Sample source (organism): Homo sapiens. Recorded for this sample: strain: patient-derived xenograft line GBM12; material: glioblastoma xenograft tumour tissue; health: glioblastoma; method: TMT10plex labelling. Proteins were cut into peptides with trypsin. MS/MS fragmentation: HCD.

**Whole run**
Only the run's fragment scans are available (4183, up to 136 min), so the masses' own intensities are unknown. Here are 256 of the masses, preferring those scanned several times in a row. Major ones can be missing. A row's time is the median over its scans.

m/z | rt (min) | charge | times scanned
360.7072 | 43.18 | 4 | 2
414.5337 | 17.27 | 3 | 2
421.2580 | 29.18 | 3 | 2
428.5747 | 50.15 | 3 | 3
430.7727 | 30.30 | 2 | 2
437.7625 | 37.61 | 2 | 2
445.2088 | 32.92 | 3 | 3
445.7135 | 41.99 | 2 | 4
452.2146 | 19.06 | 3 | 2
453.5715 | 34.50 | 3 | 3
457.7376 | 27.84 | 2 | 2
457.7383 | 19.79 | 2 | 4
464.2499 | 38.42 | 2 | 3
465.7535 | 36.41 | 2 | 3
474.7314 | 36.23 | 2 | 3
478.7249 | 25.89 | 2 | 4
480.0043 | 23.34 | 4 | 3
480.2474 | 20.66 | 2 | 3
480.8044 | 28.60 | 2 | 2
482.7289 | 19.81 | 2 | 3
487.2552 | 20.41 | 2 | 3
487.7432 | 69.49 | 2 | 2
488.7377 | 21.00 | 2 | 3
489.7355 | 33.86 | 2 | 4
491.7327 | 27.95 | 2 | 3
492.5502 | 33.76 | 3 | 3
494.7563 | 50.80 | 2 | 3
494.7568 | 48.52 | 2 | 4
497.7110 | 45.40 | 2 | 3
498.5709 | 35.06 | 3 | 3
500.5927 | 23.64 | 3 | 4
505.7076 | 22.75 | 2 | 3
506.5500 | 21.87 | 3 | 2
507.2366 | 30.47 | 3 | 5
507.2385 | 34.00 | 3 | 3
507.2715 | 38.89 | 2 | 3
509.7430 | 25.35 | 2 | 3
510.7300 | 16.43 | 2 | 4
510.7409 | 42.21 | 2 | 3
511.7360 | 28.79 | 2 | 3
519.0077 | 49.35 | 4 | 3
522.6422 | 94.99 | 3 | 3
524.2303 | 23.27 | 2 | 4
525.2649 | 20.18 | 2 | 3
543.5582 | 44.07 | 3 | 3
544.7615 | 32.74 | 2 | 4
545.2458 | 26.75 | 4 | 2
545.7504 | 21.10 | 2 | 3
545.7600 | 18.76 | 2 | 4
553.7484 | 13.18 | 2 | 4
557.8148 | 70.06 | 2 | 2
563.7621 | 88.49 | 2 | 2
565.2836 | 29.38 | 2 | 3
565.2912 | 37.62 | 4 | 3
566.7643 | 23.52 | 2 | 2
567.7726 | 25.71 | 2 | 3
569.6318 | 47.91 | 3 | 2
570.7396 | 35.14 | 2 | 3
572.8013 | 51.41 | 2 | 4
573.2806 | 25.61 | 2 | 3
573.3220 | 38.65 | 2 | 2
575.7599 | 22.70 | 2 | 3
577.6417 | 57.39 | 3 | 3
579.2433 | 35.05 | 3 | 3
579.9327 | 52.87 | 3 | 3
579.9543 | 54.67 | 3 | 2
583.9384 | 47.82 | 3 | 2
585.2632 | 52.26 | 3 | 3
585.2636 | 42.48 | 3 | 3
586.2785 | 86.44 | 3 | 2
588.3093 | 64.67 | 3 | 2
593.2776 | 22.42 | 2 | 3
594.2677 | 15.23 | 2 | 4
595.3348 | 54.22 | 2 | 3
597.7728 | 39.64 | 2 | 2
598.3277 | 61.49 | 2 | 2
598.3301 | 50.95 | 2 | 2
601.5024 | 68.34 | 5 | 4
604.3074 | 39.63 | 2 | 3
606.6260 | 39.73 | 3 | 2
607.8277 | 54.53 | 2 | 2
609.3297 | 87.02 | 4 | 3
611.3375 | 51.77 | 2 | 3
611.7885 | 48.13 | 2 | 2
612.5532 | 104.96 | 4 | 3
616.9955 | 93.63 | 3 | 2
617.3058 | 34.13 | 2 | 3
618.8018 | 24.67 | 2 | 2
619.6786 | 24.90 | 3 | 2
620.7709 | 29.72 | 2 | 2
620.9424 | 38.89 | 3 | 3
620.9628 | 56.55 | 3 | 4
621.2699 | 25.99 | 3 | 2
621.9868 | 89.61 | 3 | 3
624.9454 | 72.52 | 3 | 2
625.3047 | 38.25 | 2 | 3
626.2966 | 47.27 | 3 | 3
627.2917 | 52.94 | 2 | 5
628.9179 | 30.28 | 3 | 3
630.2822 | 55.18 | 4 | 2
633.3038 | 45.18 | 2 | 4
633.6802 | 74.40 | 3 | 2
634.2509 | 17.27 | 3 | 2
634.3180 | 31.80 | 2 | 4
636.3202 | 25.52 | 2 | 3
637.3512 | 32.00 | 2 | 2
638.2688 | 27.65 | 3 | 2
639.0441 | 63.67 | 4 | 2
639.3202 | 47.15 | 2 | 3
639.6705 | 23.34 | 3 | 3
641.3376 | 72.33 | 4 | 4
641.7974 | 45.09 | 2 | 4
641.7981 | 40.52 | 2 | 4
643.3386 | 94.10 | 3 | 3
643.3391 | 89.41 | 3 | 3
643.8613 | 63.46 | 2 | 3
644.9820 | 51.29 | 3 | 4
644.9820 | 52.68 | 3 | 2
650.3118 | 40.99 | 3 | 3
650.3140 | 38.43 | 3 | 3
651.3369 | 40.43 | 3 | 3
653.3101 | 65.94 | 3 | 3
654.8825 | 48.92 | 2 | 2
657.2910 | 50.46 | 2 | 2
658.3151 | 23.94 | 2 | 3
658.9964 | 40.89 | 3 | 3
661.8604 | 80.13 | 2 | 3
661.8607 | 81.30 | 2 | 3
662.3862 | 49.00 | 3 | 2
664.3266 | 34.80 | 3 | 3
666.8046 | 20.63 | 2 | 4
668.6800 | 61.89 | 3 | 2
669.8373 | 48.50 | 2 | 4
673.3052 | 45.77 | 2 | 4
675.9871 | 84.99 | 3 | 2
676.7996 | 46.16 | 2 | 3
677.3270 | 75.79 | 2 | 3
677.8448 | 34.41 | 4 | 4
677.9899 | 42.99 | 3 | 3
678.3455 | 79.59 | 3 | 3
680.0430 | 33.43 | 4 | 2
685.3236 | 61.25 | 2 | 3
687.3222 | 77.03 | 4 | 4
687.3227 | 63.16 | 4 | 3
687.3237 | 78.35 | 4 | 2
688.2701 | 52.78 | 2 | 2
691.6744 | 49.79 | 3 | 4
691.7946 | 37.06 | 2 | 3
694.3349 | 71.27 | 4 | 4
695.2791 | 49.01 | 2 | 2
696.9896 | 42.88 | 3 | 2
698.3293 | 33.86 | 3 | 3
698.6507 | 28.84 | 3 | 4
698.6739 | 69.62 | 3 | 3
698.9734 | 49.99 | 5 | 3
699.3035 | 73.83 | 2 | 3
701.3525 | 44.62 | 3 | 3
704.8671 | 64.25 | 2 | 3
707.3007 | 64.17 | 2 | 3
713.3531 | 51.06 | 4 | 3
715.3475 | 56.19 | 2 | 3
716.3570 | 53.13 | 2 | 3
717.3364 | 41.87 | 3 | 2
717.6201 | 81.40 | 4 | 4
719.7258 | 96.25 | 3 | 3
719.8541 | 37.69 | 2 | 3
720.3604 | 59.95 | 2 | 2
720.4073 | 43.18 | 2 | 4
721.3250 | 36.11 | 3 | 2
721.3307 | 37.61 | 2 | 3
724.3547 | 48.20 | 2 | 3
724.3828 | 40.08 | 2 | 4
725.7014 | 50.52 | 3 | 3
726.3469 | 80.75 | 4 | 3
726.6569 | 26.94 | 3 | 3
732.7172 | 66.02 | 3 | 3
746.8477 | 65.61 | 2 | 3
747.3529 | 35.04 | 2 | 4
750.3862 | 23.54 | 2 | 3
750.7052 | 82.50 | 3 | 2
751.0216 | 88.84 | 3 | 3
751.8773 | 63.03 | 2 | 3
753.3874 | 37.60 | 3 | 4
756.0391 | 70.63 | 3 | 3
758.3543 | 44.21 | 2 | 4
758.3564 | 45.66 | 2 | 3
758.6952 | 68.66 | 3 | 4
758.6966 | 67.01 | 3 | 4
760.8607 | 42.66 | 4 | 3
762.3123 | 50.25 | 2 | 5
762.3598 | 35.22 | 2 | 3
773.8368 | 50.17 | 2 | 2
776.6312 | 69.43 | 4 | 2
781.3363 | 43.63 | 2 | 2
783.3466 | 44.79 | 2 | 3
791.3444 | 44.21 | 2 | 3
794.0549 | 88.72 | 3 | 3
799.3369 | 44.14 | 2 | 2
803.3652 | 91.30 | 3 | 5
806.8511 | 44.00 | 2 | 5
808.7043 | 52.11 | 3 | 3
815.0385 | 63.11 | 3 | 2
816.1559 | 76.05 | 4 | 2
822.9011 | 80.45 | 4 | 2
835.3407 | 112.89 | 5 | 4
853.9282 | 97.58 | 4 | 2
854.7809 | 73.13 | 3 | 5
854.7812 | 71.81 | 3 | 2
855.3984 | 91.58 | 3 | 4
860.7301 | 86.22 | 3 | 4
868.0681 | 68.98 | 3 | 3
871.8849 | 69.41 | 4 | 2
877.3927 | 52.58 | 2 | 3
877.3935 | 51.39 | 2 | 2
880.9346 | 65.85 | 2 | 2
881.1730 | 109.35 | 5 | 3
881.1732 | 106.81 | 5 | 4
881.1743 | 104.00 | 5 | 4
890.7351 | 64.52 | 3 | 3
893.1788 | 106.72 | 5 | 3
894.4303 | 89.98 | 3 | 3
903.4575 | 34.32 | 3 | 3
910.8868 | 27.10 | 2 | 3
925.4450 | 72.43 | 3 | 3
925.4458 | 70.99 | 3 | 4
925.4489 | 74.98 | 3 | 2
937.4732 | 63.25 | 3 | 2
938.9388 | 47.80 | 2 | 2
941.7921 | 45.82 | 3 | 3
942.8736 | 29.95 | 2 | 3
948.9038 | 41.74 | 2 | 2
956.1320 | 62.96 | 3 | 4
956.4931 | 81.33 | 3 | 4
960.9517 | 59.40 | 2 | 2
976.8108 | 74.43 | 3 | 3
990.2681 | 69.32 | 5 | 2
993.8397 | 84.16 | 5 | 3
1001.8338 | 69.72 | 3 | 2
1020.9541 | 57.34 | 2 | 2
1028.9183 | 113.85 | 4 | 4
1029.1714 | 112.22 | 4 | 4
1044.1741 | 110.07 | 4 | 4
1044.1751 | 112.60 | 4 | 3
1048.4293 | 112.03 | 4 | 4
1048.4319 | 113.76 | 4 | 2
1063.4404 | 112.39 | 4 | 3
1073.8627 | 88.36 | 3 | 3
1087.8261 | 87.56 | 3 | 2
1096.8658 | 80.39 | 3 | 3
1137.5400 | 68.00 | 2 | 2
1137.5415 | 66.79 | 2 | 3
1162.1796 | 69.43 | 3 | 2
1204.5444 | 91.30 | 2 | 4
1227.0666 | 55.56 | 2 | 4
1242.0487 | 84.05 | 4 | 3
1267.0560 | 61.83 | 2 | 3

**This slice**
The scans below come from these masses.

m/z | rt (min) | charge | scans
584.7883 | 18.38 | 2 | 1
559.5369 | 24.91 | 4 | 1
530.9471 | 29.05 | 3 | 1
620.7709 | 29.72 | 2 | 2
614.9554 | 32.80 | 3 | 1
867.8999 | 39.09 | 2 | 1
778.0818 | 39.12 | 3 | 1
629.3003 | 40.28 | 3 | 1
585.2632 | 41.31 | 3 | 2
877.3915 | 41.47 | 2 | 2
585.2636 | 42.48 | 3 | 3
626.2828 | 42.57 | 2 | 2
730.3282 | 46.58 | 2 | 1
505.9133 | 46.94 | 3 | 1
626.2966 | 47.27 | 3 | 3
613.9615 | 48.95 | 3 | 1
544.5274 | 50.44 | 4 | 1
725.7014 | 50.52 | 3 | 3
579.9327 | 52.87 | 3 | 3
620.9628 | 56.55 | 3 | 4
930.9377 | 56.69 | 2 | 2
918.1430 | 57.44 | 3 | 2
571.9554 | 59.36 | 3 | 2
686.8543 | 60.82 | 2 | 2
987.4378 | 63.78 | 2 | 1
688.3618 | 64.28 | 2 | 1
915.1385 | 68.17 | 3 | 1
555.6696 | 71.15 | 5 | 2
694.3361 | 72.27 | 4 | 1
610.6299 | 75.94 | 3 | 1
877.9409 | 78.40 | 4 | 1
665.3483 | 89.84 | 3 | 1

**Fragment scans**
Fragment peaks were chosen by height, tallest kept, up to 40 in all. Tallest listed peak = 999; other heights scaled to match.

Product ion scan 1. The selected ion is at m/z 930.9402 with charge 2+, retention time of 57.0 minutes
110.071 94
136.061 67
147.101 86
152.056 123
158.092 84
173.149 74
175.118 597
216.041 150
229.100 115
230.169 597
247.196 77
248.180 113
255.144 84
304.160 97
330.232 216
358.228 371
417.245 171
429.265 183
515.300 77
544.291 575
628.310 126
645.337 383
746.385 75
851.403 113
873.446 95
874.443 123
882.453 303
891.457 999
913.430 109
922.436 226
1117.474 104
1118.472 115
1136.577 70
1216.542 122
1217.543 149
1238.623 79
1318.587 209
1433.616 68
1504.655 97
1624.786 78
Fragment annotation:
- y1+, 175.118
- y2+, 304.160
- y3+, 417.245
- b1+, 358.228
- b2+, 429.265
- b3+, 544.291
- b4+, 645.337
- b5+, 746.385
- b6+, 874.443
- b7+, 1117.474
- b8+, 1216.542
- y1-NH3+, 158.092
- b4-NH3+, 628.310
- a1+, 330.232
- internal PM, 229.100
- imm. Y(ph), 216.041
- whole tag, 230.169
- b7+ isotope, 1118.472
- b8+ isotope, 1217.543
Rank 1: [TMT6plex]-QADTTQY[Phospho]VPMLER
Confidence in the match: confident, 99%

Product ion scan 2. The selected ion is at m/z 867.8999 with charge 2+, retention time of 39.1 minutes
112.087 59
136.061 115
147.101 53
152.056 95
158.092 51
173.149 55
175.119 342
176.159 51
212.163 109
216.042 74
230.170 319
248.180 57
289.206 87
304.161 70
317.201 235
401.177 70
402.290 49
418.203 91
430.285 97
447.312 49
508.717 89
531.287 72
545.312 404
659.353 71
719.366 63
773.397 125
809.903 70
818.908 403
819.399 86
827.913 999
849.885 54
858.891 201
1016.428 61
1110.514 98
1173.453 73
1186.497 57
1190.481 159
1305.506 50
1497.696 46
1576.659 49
Fragment annotation:
- y1+, 175.119
- y2+, 304.161
- y3+, 418.203
- b1+, 317.201
- b2+, 430.285
- y1-NH3+, 158.092
- y3-NH3+, 401.177
- a1+, 289.206
- a2+, 402.290
- parent-H3PO4++, 818.908
- parent-H2O++, 858.891
- imm. R-NH3, 112.087
- whole tag, 230.170
Rank 1: [TMT6plex]-SIT[Phospho]IQGNLT[Phospho]NER
Confidence in the match: likely, 65%

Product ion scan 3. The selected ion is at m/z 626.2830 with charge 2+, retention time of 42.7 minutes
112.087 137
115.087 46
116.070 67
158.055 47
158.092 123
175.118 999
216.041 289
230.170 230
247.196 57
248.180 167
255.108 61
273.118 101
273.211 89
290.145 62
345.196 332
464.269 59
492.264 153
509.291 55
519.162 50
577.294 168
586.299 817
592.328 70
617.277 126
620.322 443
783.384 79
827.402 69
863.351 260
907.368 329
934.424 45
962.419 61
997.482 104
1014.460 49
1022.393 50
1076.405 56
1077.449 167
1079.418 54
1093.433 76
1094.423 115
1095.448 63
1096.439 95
Fragment annotation:
- y1+, 175.118
- y2+, 290.145
- y6+, 907.368
- b1+, 345.196
- b2+, 492.264
- b3+, 620.322
- b4+, 863.351
- b5+, 962.419
- b6+, 1077.449
- y1-NH3+, 158.092
- y2-NH3+, 273.118
- a2+, 464.269
- a3+, 592.328
- a5+, 934.424
- parent-H3PO4++, 577.294
- parent-H2O++, 617.277
- internal FQY[Phospho], 519.162
- imm. R-NH3, 112.087
- imm. Y(ph), 216.041
- whole tag, 230.170
Rank 1: [TMT6plex]-DFQY[Phospho]VDR
Confidence in the match: confident, 99%

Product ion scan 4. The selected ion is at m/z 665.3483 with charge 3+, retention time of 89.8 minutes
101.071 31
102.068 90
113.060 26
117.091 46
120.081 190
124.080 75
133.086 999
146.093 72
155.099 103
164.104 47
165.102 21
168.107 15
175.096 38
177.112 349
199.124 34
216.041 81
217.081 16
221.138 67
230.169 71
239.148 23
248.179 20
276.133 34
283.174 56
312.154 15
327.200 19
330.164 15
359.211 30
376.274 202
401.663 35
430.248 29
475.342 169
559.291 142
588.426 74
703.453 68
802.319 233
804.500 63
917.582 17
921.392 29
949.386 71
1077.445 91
Fragment annotation:
- y1+, 376.274
- y2+, 475.342
- y3+, 588.426
- y4+, 703.453
- y5+, 804.500
- y6+, 917.582
- b1+, 359.211
- b2+, 430.248
- b3+, 559.291
- b4+, 802.319
- b5+, 949.386
- b6+, 1077.445
- a5+, 921.392
- internal LTD-H2O, 312.154
- internal LTD, 330.164
- imm. Q, 101.071
- imm. F, 120.081
- imm. Y(ph), 216.041
- whole tag, 230.169
Rank 1: [TMT6plex]-EAEY[Phospho]FQLTDLVK[TMT6plex]
Confidence in the match: confident, 99%

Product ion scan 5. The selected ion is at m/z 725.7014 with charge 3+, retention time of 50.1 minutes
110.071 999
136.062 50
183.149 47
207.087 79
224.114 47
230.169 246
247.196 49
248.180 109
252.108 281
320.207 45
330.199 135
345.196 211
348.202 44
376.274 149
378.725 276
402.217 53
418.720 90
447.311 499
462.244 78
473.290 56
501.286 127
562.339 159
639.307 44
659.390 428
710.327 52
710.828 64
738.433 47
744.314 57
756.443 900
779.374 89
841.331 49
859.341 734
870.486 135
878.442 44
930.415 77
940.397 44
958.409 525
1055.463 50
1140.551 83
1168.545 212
Fragment annotation:
- y1+, 376.274
- y2+, 447.311
- y3+, 562.339
- y4+, 659.390
- y4++, 330.199
- y5+, 756.443
- y5++, 378.725
- y6+, 870.486
- b1+, 345.196
- b2+, 402.217
- b3+, 501.286
- b4+, 744.314
- b5+, 859.341
- b6+, 958.409
- b7+, 1055.463
- b8+, 1168.545
- b10++, 710.327
- y5-H2O+, 738.433
- y13-H2O++, 878.442
- b5-H2O+, 841.331
- b6-H2O+, 940.397
- a3+, 473.290
- a6+, 930.415
- a8+, 1140.551
- internal HN-CO, 224.114
- internal HN, 252.108
- internal PLH, 348.202
- internal PLHN, 462.244
- imm. H, 110.071
- whole tag, 230.169
- b10++ isotope, 710.828
Rank 1: [TMT6plex]-DGVY[Phospho]DVPLHNPPDAK[TMT6plex]
Confidence in the match: confident, 99%

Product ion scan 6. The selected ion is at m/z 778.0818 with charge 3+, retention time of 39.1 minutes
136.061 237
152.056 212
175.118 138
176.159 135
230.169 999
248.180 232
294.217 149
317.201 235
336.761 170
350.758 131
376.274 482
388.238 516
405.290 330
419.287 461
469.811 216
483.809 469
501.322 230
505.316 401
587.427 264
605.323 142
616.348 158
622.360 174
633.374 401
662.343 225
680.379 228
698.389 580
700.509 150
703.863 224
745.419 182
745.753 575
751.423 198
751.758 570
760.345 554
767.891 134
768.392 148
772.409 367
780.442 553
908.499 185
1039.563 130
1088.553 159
Fragment annotation:
- y1+, 376.274
- y2+, 505.316
- y3+, 633.374
- y4+, 780.442
- y5+, 908.499
- b1+, 587.427
- b1++, 294.217
- b2+, 700.509
- b2++, 350.758
- b3++, 419.287
- b4++, 483.809
- b5++, 605.323
- b6++, 662.343
- y3-NH3+, 616.348
- b7-H2O++, 703.863
- b8-H2O++, 767.891
- parent-H3PO4+++, 745.419
- parent-NH3+++, 772.409
- whole tag, 230.169
- b8-H2O++ isotope, 768.392
Rank 1: [TMT6plex]-K[TMT6plex]LHEY[Phospho]NTQFQEK[TMT6plex]
Confidence in the match: confident, 99%

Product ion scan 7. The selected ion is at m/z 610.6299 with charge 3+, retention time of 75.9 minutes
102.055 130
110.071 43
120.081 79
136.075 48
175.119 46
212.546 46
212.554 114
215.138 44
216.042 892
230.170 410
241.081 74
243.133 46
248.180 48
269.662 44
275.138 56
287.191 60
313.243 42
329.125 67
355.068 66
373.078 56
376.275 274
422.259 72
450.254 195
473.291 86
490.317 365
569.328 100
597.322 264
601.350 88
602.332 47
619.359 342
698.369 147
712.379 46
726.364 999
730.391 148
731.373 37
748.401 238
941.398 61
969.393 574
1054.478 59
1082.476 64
Fragment annotation:
- y1+, 376.275
- y2+, 490.317
- y3+, 619.359
- y4+, 748.401
- b1+, 287.191
- b2+, 450.254
- b3+, 597.322
- b4+, 726.364
- b5+, 969.393
- b6+, 1082.476
- y2-NH3+, 473.291
- y3-H2O+, 601.350
- y3-NH3+, 602.332
- y4-H2O+, 730.391
- y4-NH3+, 731.373
- a2+, 422.259
- a3+, 569.328
- a4+, 698.369
- a5+, 941.398
- a6+, 1054.478
- internal IE-CO, 215.138
- internal IE, 243.133
- internal EY[Phospho]-H2O, 355.068
- internal EY[Phospho], 373.078
- imm. E, 102.055
- imm. F, 120.081
- imm. Y, 136.075
- imm. Y(ph), 216.042
- whole tag, 230.170
Rank 1: [TMT6plex]-GYFEY[Phospho]IEENK[TMT6plex]
Confidence in the match: confident, 99%

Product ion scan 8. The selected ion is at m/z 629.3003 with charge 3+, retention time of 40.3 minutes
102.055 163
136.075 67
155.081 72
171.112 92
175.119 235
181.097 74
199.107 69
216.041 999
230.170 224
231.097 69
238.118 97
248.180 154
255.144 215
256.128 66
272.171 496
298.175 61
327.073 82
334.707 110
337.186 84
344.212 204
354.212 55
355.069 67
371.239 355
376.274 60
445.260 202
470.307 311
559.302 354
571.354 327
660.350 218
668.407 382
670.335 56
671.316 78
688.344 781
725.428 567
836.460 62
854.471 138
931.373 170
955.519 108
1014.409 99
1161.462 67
Fragment annotation:
- y1+, 175.119
- y2+, 272.171
- y3+, 371.239
- y4+, 470.307
- y5+, 571.354
- y6+, 668.407
- y6++, 334.707
- y7+, 725.428
- y8+, 854.471
- y9+, 955.519
- b1+, 344.212
- b2+, 445.260
- b3+, 559.302
- b4+, 688.344
- b5+, 931.373
- b7+, 1161.462
- y2-NH3+, 255.144
- y3-NH3+, 354.212
- y8-H2O+, 836.460
- b4-H2O+, 670.335
- b4-NH3+, 671.316
- b6-H2O+, 1014.409
- a4+, 660.350
- internal GP, 155.081
- internal PT-CO, 171.112
- internal PT-H2O, 181.097
- internal PT, 199.107
- internal TE, 231.097
- internal GPT-H2O, 238.118
- internal GPT, 256.128
- internal PTV, 298.175
- imm. E, 102.055
- imm. Y, 136.075
- imm. Y(ph), 216.041
- whole tag, 230.170
Rank 1: [TMT6plex]-NTNEY[Phospho]TEGPTVVPR
Confidence in the match: confident, 99%

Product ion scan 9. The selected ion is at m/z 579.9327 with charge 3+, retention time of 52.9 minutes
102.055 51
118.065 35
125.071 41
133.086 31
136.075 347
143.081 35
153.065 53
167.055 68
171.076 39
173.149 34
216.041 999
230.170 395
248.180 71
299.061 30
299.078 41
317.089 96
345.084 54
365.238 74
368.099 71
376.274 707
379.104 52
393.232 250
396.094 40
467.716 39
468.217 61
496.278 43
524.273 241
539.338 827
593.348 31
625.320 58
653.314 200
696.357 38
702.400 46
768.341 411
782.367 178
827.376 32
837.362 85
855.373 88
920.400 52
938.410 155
Fragment annotation:
- y1+, 376.274
- y2+, 539.338
- y3+, 782.367
- b1+, 393.232
- b2+, 524.273
- b3+, 653.314
- b4+, 768.341
- b5+, 855.373
- b5-H2O+, 837.362
- b6-H2O+, 938.410
- a1+, 365.238
- a2+, 496.278
- a3+, 625.320
- a5+, 827.376
- internal TY[Phospho]-CO, 317.089
- internal TY[Phospho], 345.084
- imm. E, 102.055
- imm. Y, 136.075
- imm. Y(ph), 216.041
- whole tag, 230.170
Rank 1: [TMT6plex]-YMEDSTY[Phospho]YK[TMT6plex]
Confidence in the match: probable, 95%

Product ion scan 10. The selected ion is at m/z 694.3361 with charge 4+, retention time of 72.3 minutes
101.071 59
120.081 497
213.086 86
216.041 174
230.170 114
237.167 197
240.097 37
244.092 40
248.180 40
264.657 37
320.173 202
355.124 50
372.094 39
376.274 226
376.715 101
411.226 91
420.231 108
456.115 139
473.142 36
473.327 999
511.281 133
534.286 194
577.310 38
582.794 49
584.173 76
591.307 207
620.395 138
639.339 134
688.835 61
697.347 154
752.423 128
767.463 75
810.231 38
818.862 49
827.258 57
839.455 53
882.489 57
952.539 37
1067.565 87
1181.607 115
Fragment annotation:
- y1+, 376.274
- y2+, 473.327
- y2++, 237.167
- y3+, 620.395
- y4+, 767.463
- y5+, 882.489
- b3+, 511.281
- b4+, 639.339
- b4++, 320.173
- b5+, 752.423
- b5++, 376.715
- b6+, 839.455
- b6++, 420.231
- b7+, 952.539
- b8+, 1067.565
- b8++, 534.286
- b9+, 1181.607
- b9++, 591.307
- b11++, 697.347
- b12++, 818.862
- b6-H2O++, 411.226
- b9-NH3++, 582.794
- b11-NH3++, 688.835
- internal PD, 213.086
- internal QD, 244.092
- internal Y[Phospho]Q, 372.094
- internal PDY[Phospho], 456.115
- internal PDY[Phospho]Q, 584.173
- internal PDY[Phospho]QQD, 827.258
- imm. Q, 101.071
- imm. F, 120.081
- imm. Y(ph), 216.041
- whole tag, 230.170
Rank 1: [TMT6plex]-GSHQISLDNPDY[Phospho]QQDFFPK[TMT6plex]
Confidence in the match: confident, 99%

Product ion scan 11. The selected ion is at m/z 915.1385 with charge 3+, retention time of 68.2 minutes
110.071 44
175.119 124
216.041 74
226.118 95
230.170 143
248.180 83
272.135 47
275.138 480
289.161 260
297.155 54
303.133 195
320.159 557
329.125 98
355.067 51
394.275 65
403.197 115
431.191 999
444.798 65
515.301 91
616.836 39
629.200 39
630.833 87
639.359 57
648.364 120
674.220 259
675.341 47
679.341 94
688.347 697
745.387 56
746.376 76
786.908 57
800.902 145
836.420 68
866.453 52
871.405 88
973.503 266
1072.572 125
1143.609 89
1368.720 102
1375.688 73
Fragment annotation:
- y1+, 175.119
- y2+, 289.161
- y6+, 675.341
- y7+, 746.376
- y10+, 973.503
- y11+, 1072.572
- y12+, 1143.609
- y14+, 1368.720
- b3++, 394.275
- b4++, 444.798
- b6++, 630.833
- b7+, 1375.688
- b7++, 688.347
- b9++, 800.902
- b10++, 836.420
- y2-NH3+, 272.135
- b7-H2O++, 679.341
- internal PQA, 297.155
- imm. Y(ph), 216.041
- whole tag, 230.170
Rank 1: [TMT6plex]-K[TMT6plex]TVTY[Phospho]EDPQAVGGLASALDNR
Confidence in the match: confident, 98%

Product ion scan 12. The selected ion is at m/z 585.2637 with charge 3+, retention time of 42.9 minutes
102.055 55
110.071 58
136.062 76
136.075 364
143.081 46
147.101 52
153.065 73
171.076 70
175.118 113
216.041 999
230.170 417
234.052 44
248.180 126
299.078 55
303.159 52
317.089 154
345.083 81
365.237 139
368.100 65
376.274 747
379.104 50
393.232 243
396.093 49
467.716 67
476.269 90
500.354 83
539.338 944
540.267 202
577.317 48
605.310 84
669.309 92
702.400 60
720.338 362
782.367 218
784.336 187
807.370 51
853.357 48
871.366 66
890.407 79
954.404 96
Against scan 9, this peptide measures about 15.99 Da heavier. Shared peaks include scan 9's b1+, y1+, y2+ and y3+. Moved by the same mass: scan 9's b2+ to 540.267, b3+ to 669.309, b4+ to 784.336, b5+ to 871.366.
Fragment annotation:
- y1+, 376.274
- y2+, 539.338
- y3+, 782.367
- b1+, 393.232
- b2+, 540.267
- b3+, 669.309
- b4+, 784.336
- b5+, 871.366
- b2-CH4SO+, 476.269
- b3-CH4SO+, 605.310
- b4-CH4SO+, 720.338
- b5-CH4SO+, 807.370
- b5-H2O+, 853.357
- b6-H2O+, 954.404
- a1+, 365.237
- internal TY[Phospho]-CO, 317.089
- internal TY[Phospho], 345.083
- imm. E, 102.055
- imm. Y, 136.075
- imm. Y(ph), 216.041
- whole tag, 230.170
Rank 1: [TMT6plex]-YM[Oxidation]EDSTY[Phospho]YK[TMT6plex]
Confidence in the match: probable, 95%

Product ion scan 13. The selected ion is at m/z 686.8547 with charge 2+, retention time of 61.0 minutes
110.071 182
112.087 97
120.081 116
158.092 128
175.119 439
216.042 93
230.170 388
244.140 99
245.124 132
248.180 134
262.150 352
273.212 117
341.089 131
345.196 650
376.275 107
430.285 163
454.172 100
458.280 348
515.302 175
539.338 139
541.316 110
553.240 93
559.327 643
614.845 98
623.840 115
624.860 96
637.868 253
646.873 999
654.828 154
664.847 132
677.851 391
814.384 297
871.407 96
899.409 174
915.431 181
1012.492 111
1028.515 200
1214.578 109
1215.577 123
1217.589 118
Fragment annotation:
- y1+, 175.119
- y2+, 262.150
- y6+, 814.384
- y7+, 915.431
- y8+, 1028.515
- b1+, 345.196
- b2+, 458.280
- b3+, 559.327
- b5+, 899.409
- b6+, 1012.492
- y1-NH3+, 158.092
- y2-H2O+, 244.140
- y2-NH3+, 245.124
- b3-H2O+, 541.316
- a2+, 430.285
- parent-H3PO4++, 637.868
- parent-H2O++, 677.851
- internal PY[Phospho], 341.089
- internal PY[Phospho]L, 454.172
- internal PY[Phospho]LV, 553.240
- imm. R-NH3, 112.087
- imm. Y(ph), 216.042
- whole tag, 230.170
Rank 1: [TMT6plex]-DITPY[Phospho]LVSR
Confidence in the match: confident, 99%

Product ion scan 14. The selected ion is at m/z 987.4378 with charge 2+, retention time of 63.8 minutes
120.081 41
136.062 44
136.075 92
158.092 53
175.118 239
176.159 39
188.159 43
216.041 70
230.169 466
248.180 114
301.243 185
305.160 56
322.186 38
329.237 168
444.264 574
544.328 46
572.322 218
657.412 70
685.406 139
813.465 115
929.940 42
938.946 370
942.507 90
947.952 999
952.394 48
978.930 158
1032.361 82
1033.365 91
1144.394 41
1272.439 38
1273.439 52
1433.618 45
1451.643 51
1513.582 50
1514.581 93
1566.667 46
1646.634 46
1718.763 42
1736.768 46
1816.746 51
Fragment annotation:
- y1+, 175.118
- y2+, 322.186
- y7+, 1032.361
- b1+, 329.237
- b2+, 444.264
- b3+, 572.322
- b4+, 685.406
- b5+, 813.465
- b6+, 942.507
- y1-NH3+, 158.092
- y2-NH3+, 305.160
- y9-NH3+, 1272.439
- y11-NH3+, 1513.582
- a1+, 301.243
- a3+, 544.328
- a4+, 657.412
- parent-NH3++, 978.930
- imm. F, 120.081
- imm. Y, 136.075
- imm. Y(ph), 216.041
- whole tag, 230.169
- y7+ isotope, 1033.365
- y9-NH3+ isotope, 1273.439
Rank 1: [TMT6plex]-VDQLQEGC[Carbamidomethyl]SY[Phospho]YFR
Confidence in the match: likely, 65%
Runners-up: [TMT6plex]-VDQLQEGC[Carbamidomethyl]SYY[Phospho]FR (unlikely, 35%)
The site of the modification is ambiguous.

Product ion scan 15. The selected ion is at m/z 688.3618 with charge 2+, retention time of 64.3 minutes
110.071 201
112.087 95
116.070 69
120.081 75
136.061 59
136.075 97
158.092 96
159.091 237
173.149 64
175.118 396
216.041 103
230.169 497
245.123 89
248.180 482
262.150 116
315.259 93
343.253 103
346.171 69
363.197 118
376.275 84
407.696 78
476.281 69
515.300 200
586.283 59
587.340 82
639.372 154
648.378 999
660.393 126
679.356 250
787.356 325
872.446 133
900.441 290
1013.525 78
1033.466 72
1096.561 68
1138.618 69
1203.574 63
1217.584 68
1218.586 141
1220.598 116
Fragment annotation:
- y1+, 175.118
- y2+, 262.150
- y3+, 363.197
- y4+, 476.281
- y8+, 1033.466
- b1+, 343.253
- b2+, 586.283
- b4+, 787.356
- b5+, 900.441
- b6+, 1013.525
- y1-NH3+, 158.092
- y2-NH3+, 245.123
- y3-NH3+, 346.171
- b7-H2O+, 1096.561
- a1+, 315.259
- a5+, 872.446
- parent-H3PO4++, 639.372
- parent-H2O++, 679.356
- imm. R-NH3, 112.087
- imm. Y, 136.075
- imm. Y(ph), 216.041
- whole tag, 230.169
Rank 1: [TMT6plex]-LY[Phospho]SNLLTSR
Confidence in the match: confident, 99%

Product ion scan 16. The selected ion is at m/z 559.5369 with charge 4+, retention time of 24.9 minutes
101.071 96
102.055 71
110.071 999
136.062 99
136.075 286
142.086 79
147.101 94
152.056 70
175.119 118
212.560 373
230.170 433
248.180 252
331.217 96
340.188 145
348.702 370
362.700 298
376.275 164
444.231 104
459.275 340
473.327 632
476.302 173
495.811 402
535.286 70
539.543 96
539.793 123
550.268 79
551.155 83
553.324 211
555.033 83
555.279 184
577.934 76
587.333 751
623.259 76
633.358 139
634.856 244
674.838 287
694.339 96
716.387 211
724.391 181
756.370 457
Fragment annotation:
- y1+, 376.275
- y2+, 473.327
- y3+, 633.358
- y4++, 495.811
- y5++, 553.324
- y6++, 674.838
- y7++, 756.370
- y8+++, 550.268
- b1+, 331.217
- b2+, 459.275
- b3+, 587.333
- b4+, 724.391
- b4++, 362.700
- b5++, 444.231
- b7++, 623.259
- parent-H2O++++, 555.033
- parent-NH3++++, 555.279
- imm. Q, 101.071
- imm. H, 110.071
- imm. Y, 136.075
- whole tag, 230.170
Rank 1: [TMT6plex]-TQQHYY[Phospho]DK[TMT6plex]C[Carbamidomethyl]PK[TMT6plex]
Confidence in the match: probable, 85%
Runners-up: [TMT6plex]-TQQHY[Phospho]YDK[TMT6plex]C[Carbamidomethyl]PK[TMT6plex] (unlikely, 15%)
The site of the modification is ambiguous.

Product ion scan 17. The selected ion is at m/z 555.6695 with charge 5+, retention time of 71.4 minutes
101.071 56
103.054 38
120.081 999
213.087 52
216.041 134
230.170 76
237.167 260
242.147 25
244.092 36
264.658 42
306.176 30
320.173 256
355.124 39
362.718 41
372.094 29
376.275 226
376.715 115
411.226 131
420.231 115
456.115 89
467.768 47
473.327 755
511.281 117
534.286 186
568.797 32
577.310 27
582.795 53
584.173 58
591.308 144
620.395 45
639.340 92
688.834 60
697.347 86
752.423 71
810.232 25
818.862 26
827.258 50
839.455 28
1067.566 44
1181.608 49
Same neutral mass as scan 10, in a different charge state. Shared peaks include scan 10's b9+, b9++, b11++, b12++, y1+, y2+, y2++ and y3+.
Fragment annotation:
- y1+, 376.275
- y2+, 473.327
- y2++, 237.167
- y3+, 620.395
- b3+, 511.281
- b4+, 639.340
- b4++, 320.173
- b5+, 752.423
- b5++, 376.715
- b6+, 839.455
- b6++, 420.231
- b8+, 1067.566
- b8++, 534.286
- b9+, 1181.608
- b9++, 591.308
- b11++, 697.347
- b12++, 818.862
- b6-H2O++, 411.226
- b7-H2O++, 467.768
- b9-NH3++, 582.795
- b11-NH3++, 688.834
- internal PD, 213.087
- internal QI, 242.147
- internal QD, 244.092
- internal Y[Phospho]Q, 372.094
- internal PDY[Phospho], 456.115
- internal PDY[Phospho]Q, 584.173
- internal PDY[Phospho]QQD, 827.258
- imm. Q, 101.071
- imm. F, 120.081
- imm. Y(ph), 216.041
- whole tag, 230.170
Rank 1: [TMT6plex]-GSHQISLDNPDY[Phospho]QQDFFPK[TMT6plex]
Confidence in the match: confident, 99%

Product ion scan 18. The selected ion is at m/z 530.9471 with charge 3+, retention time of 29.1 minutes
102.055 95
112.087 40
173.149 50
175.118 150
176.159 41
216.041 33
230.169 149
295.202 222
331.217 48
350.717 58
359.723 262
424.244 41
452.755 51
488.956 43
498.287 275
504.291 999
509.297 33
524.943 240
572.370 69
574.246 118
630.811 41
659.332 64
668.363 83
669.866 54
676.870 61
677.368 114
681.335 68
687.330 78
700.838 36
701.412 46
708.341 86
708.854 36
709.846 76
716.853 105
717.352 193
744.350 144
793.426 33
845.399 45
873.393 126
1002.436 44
Fragment annotation:
- y1+, 175.118
- y3++, 295.202
- y4++, 359.723
- y5++, 424.244
- y6++, 452.755
- y7++, 509.297
- y8++, 630.811
- b1+, 331.217
- b2+, 574.246
- b3+, 687.330
- b4+, 744.350
- b5+, 873.393
- b6+, 1002.436
- b8++, 708.854
- y3-NH3+, 572.370
- y4-NH3+, 701.412
- y4-H2O++, 350.717
- a3+, 659.332
- a5+, 845.399
- parent-H3PO4+++, 498.287
- parent-H2O+++, 524.943
- imm. E, 102.055
- imm. R-NH3, 112.087
- imm. Y(ph), 216.041
- whole tag, 230.169
Rank 1: [TMT6plex]-TY[Phospho]LGEEGK[TMT6plex]R
Confidence in the match: confident, 99%

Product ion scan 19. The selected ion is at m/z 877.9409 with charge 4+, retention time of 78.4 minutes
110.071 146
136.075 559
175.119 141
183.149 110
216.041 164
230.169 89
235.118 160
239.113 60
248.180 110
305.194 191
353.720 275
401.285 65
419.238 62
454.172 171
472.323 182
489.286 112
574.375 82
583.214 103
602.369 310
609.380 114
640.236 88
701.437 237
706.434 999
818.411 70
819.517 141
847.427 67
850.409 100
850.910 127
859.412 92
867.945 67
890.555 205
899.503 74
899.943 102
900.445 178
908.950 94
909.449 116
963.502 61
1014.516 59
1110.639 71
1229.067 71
Fragment annotation:
- y1+, 175.119
- y3+, 401.285
- y4+, 472.323
- y5+, 609.380
- y5++, 305.194
- y6+, 706.434
- y6++, 353.720
- y7+, 819.517
- y8+, 890.555
- y10+, 1110.639
- b3+, 489.286
- b4+, 602.369
- b5+, 701.437
- b7+, 963.502
- b15++, 859.412
- b16++, 908.950
- b7-CH4SO+, 899.503
- b15-H2O++, 850.409
- b16-H2O++, 899.943
- a4+, 574.375
- internal PH, 235.118
- internal TH, 239.113
- internal ALPH, 419.238
- internal PIY[Phospho], 454.172
- internal PIY[Phospho]E, 583.214
- internal PIY[Phospho]EG, 640.236
- imm. H, 110.071
- imm. Y, 136.075
- imm. Y(ph), 216.041
- whole tag, 230.169
- b15-H2O++ isotope, 850.910
- b16-H2O++ isotope, 900.445
- b16++ isotope, 909.449
Rank 1: [TMT6plex]-TTGIVM[Oxidation]DSGDGVTHTVPIY[Phospho]EGYALPHAILR
Confidence in the match: possible, 60%
Runners-up: [TMT6plex]-TTGIVM[Oxidation]DS[Phospho]GDGVTHTVPIYEGYALPHAILR (unlikely, 10%); [TMT6plex]-TTGIVM[Oxidation]DSGDGVT[Phospho]HTVPIYEGYALPHAILR (unlikely, 10%); [TMT6plex]-TTGIVM[Oxidation]DSGDGVTHT[Phospho]VPIYEGYALPHAILR (unlikely, 10%)
The site of the modification is ambiguous.

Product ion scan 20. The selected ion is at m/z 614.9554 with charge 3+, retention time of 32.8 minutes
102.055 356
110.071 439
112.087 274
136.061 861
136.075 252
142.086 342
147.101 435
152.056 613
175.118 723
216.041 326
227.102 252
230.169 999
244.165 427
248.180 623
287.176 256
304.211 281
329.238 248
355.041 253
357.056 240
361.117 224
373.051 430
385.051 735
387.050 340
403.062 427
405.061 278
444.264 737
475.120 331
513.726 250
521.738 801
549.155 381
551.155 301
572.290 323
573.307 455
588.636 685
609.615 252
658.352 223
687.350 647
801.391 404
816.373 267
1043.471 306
Fragment annotation:
- y1+, 175.118
- y4++, 287.176
- y5+, 816.373
- y7++, 521.738
- b1+, 329.238
- b2+, 444.264
- b3+, 573.307
- b4+, 687.350
- b5+, 801.391
- imm. E, 102.055
- imm. R-NH3, 112.087
- imm. Y, 136.075
- imm. Y(ph), 216.041
- whole tag, 230.169
Rank 1: [TMT6plex]-VDENNPEY[Phospho]LRER
Confidence in the match: confident, 99%

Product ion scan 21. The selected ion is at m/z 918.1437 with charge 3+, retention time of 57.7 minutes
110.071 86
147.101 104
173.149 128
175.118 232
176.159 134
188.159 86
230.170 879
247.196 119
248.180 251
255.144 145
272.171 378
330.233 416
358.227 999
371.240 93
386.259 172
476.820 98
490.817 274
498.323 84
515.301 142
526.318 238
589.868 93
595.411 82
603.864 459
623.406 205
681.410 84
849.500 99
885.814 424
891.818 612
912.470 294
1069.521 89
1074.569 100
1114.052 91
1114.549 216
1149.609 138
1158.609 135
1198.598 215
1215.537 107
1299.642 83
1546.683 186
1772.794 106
Fragment annotation:
- y1+, 175.118
- y2+, 272.171
- y3+, 371.240
- y10+, 1215.537
- y13+, 1546.683
- y15+, 1772.794
- y17++, 1114.052
- b1+, 358.227
- b3+, 526.318
- b5++, 490.817
- b7++, 603.864
- y2-NH3+, 255.144
- b15-NH3++, 1069.521
- a1+, 330.233
- a3+, 498.323
- parent-NH3+++, 912.470
- internal PAPK[TMT6plex], 623.406
- internal PK[TMT6plex]PE, 681.410
- internal PAPK[TMT6plex]PE, 849.500
- whole tag, 230.170
- y17++ isotope, 1114.549
Rank 1: [TMT6plex]-QPAPK[TMT6plex]PEPSFSEY[Phospho]ASVQVPR
Confidence in the match: probable, 90%

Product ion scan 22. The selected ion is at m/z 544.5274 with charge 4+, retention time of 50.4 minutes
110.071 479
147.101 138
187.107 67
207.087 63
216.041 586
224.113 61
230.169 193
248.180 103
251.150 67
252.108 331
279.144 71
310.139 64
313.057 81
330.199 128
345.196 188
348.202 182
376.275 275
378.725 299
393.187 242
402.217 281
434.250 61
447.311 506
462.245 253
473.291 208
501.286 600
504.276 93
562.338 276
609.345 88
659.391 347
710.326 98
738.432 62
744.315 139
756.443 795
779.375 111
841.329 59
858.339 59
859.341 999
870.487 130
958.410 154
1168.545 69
Same neutral mass as scan 5, at another charge and at about the same time. Recurring here: scan 5's y1+, y2+, y3+, y4+, y4++, y5+, y5++ and y6+.
Fragment annotation:
- y1+, 376.275
- y2+, 447.311
- y3+, 562.338
- y4+, 659.391
- y4++, 330.199
- y5+, 756.443
- y5++, 378.725
- y6+, 870.487
- y7++, 504.276
- y9++, 609.345
- b1+, 345.196
- b2+, 402.217
- b3+, 501.286
- b4+, 744.315
- b5+, 859.341
- b6+, 958.410
- b8+, 1168.545
- b10++, 710.326
- y5-H2O+, 738.432
- b5-H2O+, 841.329
- a3+, 473.291
- internal HN-CO, 224.113
- internal LH, 251.150
- internal HN, 252.108
- internal PPD, 310.139
- internal PLH, 348.202
- internal PLHN, 462.245
- imm. H, 110.071
- imm. Y(ph), 216.041
- whole tag, 230.169
Rank 1: [TMT6plex]-DGVY[Phospho]DVPLHNPPDAK[TMT6plex]
Confidence in the match: confident, 99%

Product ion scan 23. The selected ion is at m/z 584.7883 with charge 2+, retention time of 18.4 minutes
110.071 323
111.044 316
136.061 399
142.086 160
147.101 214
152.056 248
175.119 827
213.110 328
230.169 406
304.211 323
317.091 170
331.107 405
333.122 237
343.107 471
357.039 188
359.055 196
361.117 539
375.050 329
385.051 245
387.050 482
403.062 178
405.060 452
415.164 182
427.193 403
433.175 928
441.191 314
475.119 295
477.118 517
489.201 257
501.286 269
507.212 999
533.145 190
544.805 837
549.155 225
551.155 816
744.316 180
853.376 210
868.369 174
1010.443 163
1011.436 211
Fragment annotation:
- y1+, 175.119
- y6+, 868.369
- b3+, 501.286
- b4+, 744.316
- b5++, 441.191
- imm. H, 110.071
- whole tag, 230.169
Rank 1: [TMT6plex]-AAEY[Phospho]HLR
Confidence in the match: probable, 90%

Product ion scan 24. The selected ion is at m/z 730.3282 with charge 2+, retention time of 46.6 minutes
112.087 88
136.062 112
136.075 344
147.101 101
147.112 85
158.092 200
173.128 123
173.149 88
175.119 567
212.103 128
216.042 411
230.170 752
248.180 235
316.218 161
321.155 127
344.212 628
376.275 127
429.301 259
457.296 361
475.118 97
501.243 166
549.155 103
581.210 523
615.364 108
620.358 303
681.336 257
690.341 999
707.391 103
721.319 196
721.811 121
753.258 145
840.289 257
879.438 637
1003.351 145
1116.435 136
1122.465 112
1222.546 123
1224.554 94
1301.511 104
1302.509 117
Fragment annotation:
- y1+, 175.119
- y3+, 581.210
- y5+, 753.258
- y6+, 840.289
- y7+, 1003.351
- y8+, 1116.435
- b1+, 344.212
- b2+, 457.296
- b3+, 620.358
- b4+, 707.391
- b6+, 879.438
- b7+, 1122.465
- y1-NH3+, 158.092
- y2-NH3+, 321.155
- a1+, 316.218
- a2+, 429.301
- parent-H3PO4++, 681.336
- parent-H2O++, 721.319
- parent-NH3++, 721.811
- imm. R-NH3, 112.087
- imm. Y, 136.075
- imm. Y(ph), 216.042
- whole tag, 230.170
Rank 1: [TMT6plex]-NLYSGDY[Phospho]YR
Confidence in the match: confident, 98%

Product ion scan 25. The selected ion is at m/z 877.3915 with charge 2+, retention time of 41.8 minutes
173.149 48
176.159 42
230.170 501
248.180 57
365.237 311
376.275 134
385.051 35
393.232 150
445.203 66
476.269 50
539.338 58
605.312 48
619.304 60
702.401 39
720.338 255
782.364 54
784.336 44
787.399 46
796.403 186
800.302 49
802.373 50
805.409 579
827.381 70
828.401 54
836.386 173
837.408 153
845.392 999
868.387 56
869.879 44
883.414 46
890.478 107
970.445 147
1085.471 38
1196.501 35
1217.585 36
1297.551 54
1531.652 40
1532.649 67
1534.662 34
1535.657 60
Same neutral mass as scan 12, at another charge. Shared peaks include scan 12's b1+, b4+, y1+, y2+ and y3+.
Fragment annotation:
- y1+, 376.275
- y2+, 539.338
- y3+, 782.364
- y4+, 883.414
- y5+, 970.445
- y6+, 1085.471
- b1+, 393.232
- b4+, 784.336
- y7-H2O+, 1196.501
- y8-CH4SO+, 1297.551
- b2-CH4SO+, 476.269
- b3-CH4SO+, 605.312
- b4-CH4SO+, 720.338
- a1+, 365.237
- parent-H3PO4++, 828.401
- parent-CH4SO++, 845.392
- parent-H2O++, 868.387
- whole tag, 230.170
Rank 1: [TMT6plex]-YM[Oxidation]EDSTY[Phospho]YK[TMT6plex]
Confidence in the match: possible, 50%
Runners-up: [TMT6plex]-YM[Oxidation]EDSTYY[Phospho]K[TMT6plex] (possible, 45%)
The site of the modification is ambiguous.

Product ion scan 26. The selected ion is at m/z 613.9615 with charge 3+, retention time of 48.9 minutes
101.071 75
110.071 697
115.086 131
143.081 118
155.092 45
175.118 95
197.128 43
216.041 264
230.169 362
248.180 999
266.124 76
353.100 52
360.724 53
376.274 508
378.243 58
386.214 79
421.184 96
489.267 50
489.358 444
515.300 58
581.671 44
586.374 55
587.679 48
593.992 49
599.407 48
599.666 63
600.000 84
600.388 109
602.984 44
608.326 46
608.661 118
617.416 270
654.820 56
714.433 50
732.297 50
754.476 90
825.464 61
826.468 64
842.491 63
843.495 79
Fragment annotation:
- y1+, 175.118
- y3+, 386.214
- b3+, 489.267
- b4+, 732.297
- imm. H, 110.071
- imm. Y(ph), 216.041
- whole tag, 230.169
Rank 1: [TMT6plex]-MGAY[Phospho]HTIELEPNR
Confidence in the match: probable, 90%

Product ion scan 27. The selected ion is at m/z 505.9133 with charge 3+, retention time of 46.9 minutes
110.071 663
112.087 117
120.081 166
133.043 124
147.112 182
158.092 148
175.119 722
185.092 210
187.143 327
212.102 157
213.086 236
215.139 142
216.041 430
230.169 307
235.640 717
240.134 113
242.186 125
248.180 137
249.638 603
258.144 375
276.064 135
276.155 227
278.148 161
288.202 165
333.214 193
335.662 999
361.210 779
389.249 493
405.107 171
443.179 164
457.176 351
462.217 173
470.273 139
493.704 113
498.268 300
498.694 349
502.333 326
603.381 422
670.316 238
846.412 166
Fragment annotation:
- y1+, 175.119
- y2+, 288.202
- y3+, 389.249
- y4+, 502.333
- y5+, 603.381
- y6+, 846.412
- b1+, 361.210
- b2+, 498.268
- b2++, 249.638
- b3++, 278.148
- b4+, 670.316
- b4++, 335.662
- b5++, 457.176
- y1-NH3+, 158.092
- b6-H2O++, 498.694
- a1+, 333.214
- a2+, 470.273
- internal TL-CO, 187.143
- internal TL, 215.139
- imm. H, 110.071
- imm. R-NH3, 112.087
- imm. Y(ph), 216.041
- whole tag, 230.169
Rank 1: [TMT6plex]-MHGDY[Phospho]TLTLR
Confidence in the match: confident, 99%

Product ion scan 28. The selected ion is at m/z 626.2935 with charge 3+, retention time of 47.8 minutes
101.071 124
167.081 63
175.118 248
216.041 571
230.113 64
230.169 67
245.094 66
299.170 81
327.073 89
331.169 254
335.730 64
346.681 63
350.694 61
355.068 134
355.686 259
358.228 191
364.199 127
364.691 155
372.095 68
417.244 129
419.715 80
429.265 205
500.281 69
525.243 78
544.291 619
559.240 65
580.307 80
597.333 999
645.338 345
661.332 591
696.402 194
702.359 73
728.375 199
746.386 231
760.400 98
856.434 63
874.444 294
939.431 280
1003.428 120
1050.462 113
Against scan 1, this peptide measures about 15.99 Da heavier. Recurring here: scan 1's b1+, b2+, b3+, b4+, b5+, b6+, y1+ and y3+.
Fragment annotation:
- y1+, 175.118
- y3+, 417.244
- y5+, 661.332
- y5++, 331.169
- y6+, 760.400
- y7+, 1003.428
- b1+, 358.228
- b2+, 429.265
- b3+, 544.291
- b4+, 645.338
- b5+, 746.386
- b6+, 874.444
- y4-CH4SO+, 500.281
- y5-CH4SO+, 597.333
- y5-CH4SO++, 299.170
- y6-CH4SO+, 696.402
- y7-CH4SO+, 939.431
- b5-H2O+, 728.375
- b6-H2O+, 856.434
- internal TQ, 230.113
- internal PM[Oxidation], 245.094
- internal QY[Phospho], 372.095
- imm. Q, 101.071
- imm. Y(ph), 216.041
- whole tag, 230.169
Rank 1: [TMT6plex]-QADTTQY[Phospho]VPM[Oxidation]LER
Confidence in the match: confident, 99%

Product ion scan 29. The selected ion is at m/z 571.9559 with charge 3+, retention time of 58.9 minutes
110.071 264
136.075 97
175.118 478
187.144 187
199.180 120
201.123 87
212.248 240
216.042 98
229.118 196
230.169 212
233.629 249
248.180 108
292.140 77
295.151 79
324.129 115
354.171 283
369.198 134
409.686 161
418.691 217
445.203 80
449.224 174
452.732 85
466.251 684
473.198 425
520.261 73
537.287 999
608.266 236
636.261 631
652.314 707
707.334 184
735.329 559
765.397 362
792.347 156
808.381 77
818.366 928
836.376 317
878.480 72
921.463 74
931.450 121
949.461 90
Fragment annotation:
- y1+, 175.118
- y3+, 369.198
- y4+, 466.251
- y4++, 233.629
- y5+, 537.287
- y6+, 652.314
- y7+, 765.397
- y8+, 878.480
- b1+, 473.198
- b2+, 636.261
- b3+, 735.329
- b4+, 836.376
- b5+, 949.461
- y2-NH3+, 295.151
- y4-NH3+, 449.224
- y5-NH3+, 520.261
- b4-H2O+, 818.366
- b5-H2O+, 931.450
- a1+, 445.203
- a2+, 608.266
- a3+, 707.334
- a4+, 808.381
- a5+, 921.463
- internal VT, 201.123
- internal ID, 229.118
- internal PGH, 292.140
- imm. H, 110.071
- imm. Y, 136.075
- imm. Y(ph), 216.042
- whole tag, 230.169
Rank 1: [TMT6plex]-Y[Phospho]YVTIIDAPGHR
Confidence in the match: confident, 98%

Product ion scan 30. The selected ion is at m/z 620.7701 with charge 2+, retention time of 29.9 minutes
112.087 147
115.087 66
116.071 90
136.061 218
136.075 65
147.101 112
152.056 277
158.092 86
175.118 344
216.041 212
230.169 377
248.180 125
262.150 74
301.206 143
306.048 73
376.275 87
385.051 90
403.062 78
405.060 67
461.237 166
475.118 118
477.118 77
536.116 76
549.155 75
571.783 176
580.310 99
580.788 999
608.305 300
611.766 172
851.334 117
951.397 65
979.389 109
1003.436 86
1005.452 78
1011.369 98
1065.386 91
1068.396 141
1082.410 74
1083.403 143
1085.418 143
Fragment annotation:
- y1+, 175.118
- y2+, 262.150
- b1+, 301.206
- b2+, 461.237
- b3+, 608.305
- b4+, 851.334
- b5+, 979.389
- y1-NH3+, 158.092
- a3+, 580.310
- a5+, 951.397
- parent-H3PO4++, 571.783
- parent-H2O++, 611.766
- imm. R-NH3, 112.087
- imm. Y, 136.075
- imm. Y(ph), 216.041
- whole tag, 230.169
Rank 1: [TMT6plex]-AC[Carbamidomethyl]FY[Phospho]QSR
Confidence in the match: confident, 99%

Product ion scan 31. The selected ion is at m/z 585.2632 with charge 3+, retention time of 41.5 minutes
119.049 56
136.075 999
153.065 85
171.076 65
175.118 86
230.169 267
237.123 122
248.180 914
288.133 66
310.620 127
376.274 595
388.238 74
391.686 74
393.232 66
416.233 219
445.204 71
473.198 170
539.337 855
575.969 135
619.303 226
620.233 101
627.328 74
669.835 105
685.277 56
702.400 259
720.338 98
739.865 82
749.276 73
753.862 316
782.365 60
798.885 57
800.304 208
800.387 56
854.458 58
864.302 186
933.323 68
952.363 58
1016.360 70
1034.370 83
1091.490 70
Fragment annotation:
- y1+, 376.274
- y2+, 539.337
- y3+, 702.400
- b1+, 473.198
- b2+, 620.233
- b3+, 749.276
- b4+, 864.302
- b3-CH4SO+, 685.277
- b4-CH4SO+, 800.304
- b5-H2O+, 933.323
- b6-H2O+, 1034.370
- a1+, 445.204
- imm. Y, 136.075
- whole tag, 230.169
Rank 1: [TMT6plex]-Y[Phospho]M[Oxidation]EDSTYYK[TMT6plex]
Confidence in the match: confident, 99%

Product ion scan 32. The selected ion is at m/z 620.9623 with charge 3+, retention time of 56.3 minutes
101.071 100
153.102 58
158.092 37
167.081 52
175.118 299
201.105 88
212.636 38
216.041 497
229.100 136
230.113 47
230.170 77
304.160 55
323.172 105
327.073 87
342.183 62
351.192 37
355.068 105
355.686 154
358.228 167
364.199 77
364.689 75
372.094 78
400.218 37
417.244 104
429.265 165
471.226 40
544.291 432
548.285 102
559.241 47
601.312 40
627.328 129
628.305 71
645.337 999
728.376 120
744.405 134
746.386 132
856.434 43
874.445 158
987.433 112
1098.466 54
The same neutral mass as scan 1, at another charge. Shared peaks include that scan's b2+, b3+, b4+, b5+, b6+, y1+, y2+ and y3+.
Fragment annotation:
- y1+, 175.118
- y2+, 304.160
- y3+, 417.244
- y4+, 548.285
- y5++, 323.172
- y6+, 744.405
- y7+, 987.433
- b1+, 358.228
- b2+, 429.265
- b3+, 544.291
- b4+, 645.337
- b5+, 746.386
- b6+, 874.445
- y1-NH3+, 158.092
- y3-NH3+, 400.218
- y8-NH3+, 1098.466
- b4-H2O+, 627.328
- b5-H2O+, 728.376
- b6-H2O+, 856.434
- internal PM-CO, 201.105
- internal PM, 229.100
- internal TQ, 230.113
- internal PML, 342.183
- internal QY[Phospho], 372.094
- internal PMLE, 471.226
- imm. Q, 101.071
- imm. Y(ph), 216.041
- whole tag, 230.170
Rank 1: [TMT6plex]-QADTTQY[Phospho]VPMLER
Confidence in the match: confident, 99%

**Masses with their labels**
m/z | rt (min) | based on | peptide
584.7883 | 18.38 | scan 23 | [TMT6plex]-AAEY[Phospho]HLR
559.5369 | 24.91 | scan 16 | [TMT6plex]-TQQHYY[Phospho]DK[TMT6plex]C[Carbamidomethyl]PK[TMT6plex] (site uncertain)
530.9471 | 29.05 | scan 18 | [TMT6plex]-TY[Phospho]LGEEGK[TMT6plex]R
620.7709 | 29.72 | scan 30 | [TMT6plex]-AC[Carbamidomethyl]FY[Phospho]QSR
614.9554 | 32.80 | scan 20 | [TMT6plex]-VDENNPEY[Phospho]LRER
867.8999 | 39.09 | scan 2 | [TMT6plex]-SIT[Phospho]IQGNLT[Phospho]NER (uncertain)
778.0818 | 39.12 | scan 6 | [TMT6plex]-K[TMT6plex]LHEY[Phospho]NTQFQEK[TMT6plex]
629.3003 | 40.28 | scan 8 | [TMT6plex]-NTNEY[Phospho]TEGPTVVPR
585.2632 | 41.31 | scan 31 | [TMT6plex]-Y[Phospho]M[Oxidation]EDSTYYK[TMT6plex]
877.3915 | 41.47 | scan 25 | [TMT6plex]-YM[Oxidation]EDSTY[Phospho]YK[TMT6plex] (site uncertain)
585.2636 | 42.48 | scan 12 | [TMT6plex]-YM[Oxidation]EDSTY[Phospho]YK[TMT6plex]
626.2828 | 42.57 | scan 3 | [TMT6plex]-DFQY[Phospho]VDR
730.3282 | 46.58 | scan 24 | [TMT6plex]-NLYSGDY[Phospho]YR
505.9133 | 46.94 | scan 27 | [TMT6plex]-MHGDY[Phospho]TLTLR
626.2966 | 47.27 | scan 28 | [TMT6plex]-QADTTQY[Phospho]VPM[Oxidation]LER
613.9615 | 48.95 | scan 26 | [TMT6plex]-MGAY[Phospho]HTIELEPNR
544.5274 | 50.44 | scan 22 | [TMT6plex]-DGVY[Phospho]DVPLHNPPDAK[TMT6plex]
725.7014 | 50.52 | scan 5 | [TMT6plex]-DGVY[Phospho]DVPLHNPPDAK[TMT6plex]
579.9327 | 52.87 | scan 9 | [TMT6plex]-YMEDSTY[Phospho]YK[TMT6plex]
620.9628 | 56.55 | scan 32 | [TMT6plex]-QADTTQY[Phospho]VPMLER
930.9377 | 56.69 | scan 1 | [TMT6plex]-QADTTQY[Phospho]VPMLER
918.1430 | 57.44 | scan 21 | [TMT6plex]-QPAPK[TMT6plex]PEPSFSEY[Phospho]ASVQVPR
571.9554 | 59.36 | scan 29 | [TMT6plex]-Y[Phospho]YVTIIDAPGHR
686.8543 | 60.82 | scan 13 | [TMT6plex]-DITPY[Phospho]LVSR
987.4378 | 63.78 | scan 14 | [TMT6plex]-VDQLQEGC[Carbamidomethyl]SY[Phospho]YFR (site uncertain)
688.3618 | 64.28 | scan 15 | [TMT6plex]-LY[Phospho]SNLLTSR
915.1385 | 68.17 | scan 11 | [TMT6plex]-K[TMT6plex]TVTY[Phospho]EDPQAVGGLASALDNR
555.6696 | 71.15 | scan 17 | [TMT6plex]-GSHQISLDNPDY[Phospho]QQDFFPK[TMT6plex]
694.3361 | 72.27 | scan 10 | [TMT6plex]-GSHQISLDNPDY[Phospho]QQDFFPK[TMT6plex]
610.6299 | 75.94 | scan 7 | [TMT6plex]-GYFEY[Phospho]IEENK[TMT6plex]
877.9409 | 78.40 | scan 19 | [TMT6plex]-TTGIVM[Oxidation]DSGDGVTHTVPIY[Phospho]EGYALPHAILR (site uncertain)
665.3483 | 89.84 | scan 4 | [TMT6plex]-EAEY[Phospho]FQLTDLVK[TMT6plex]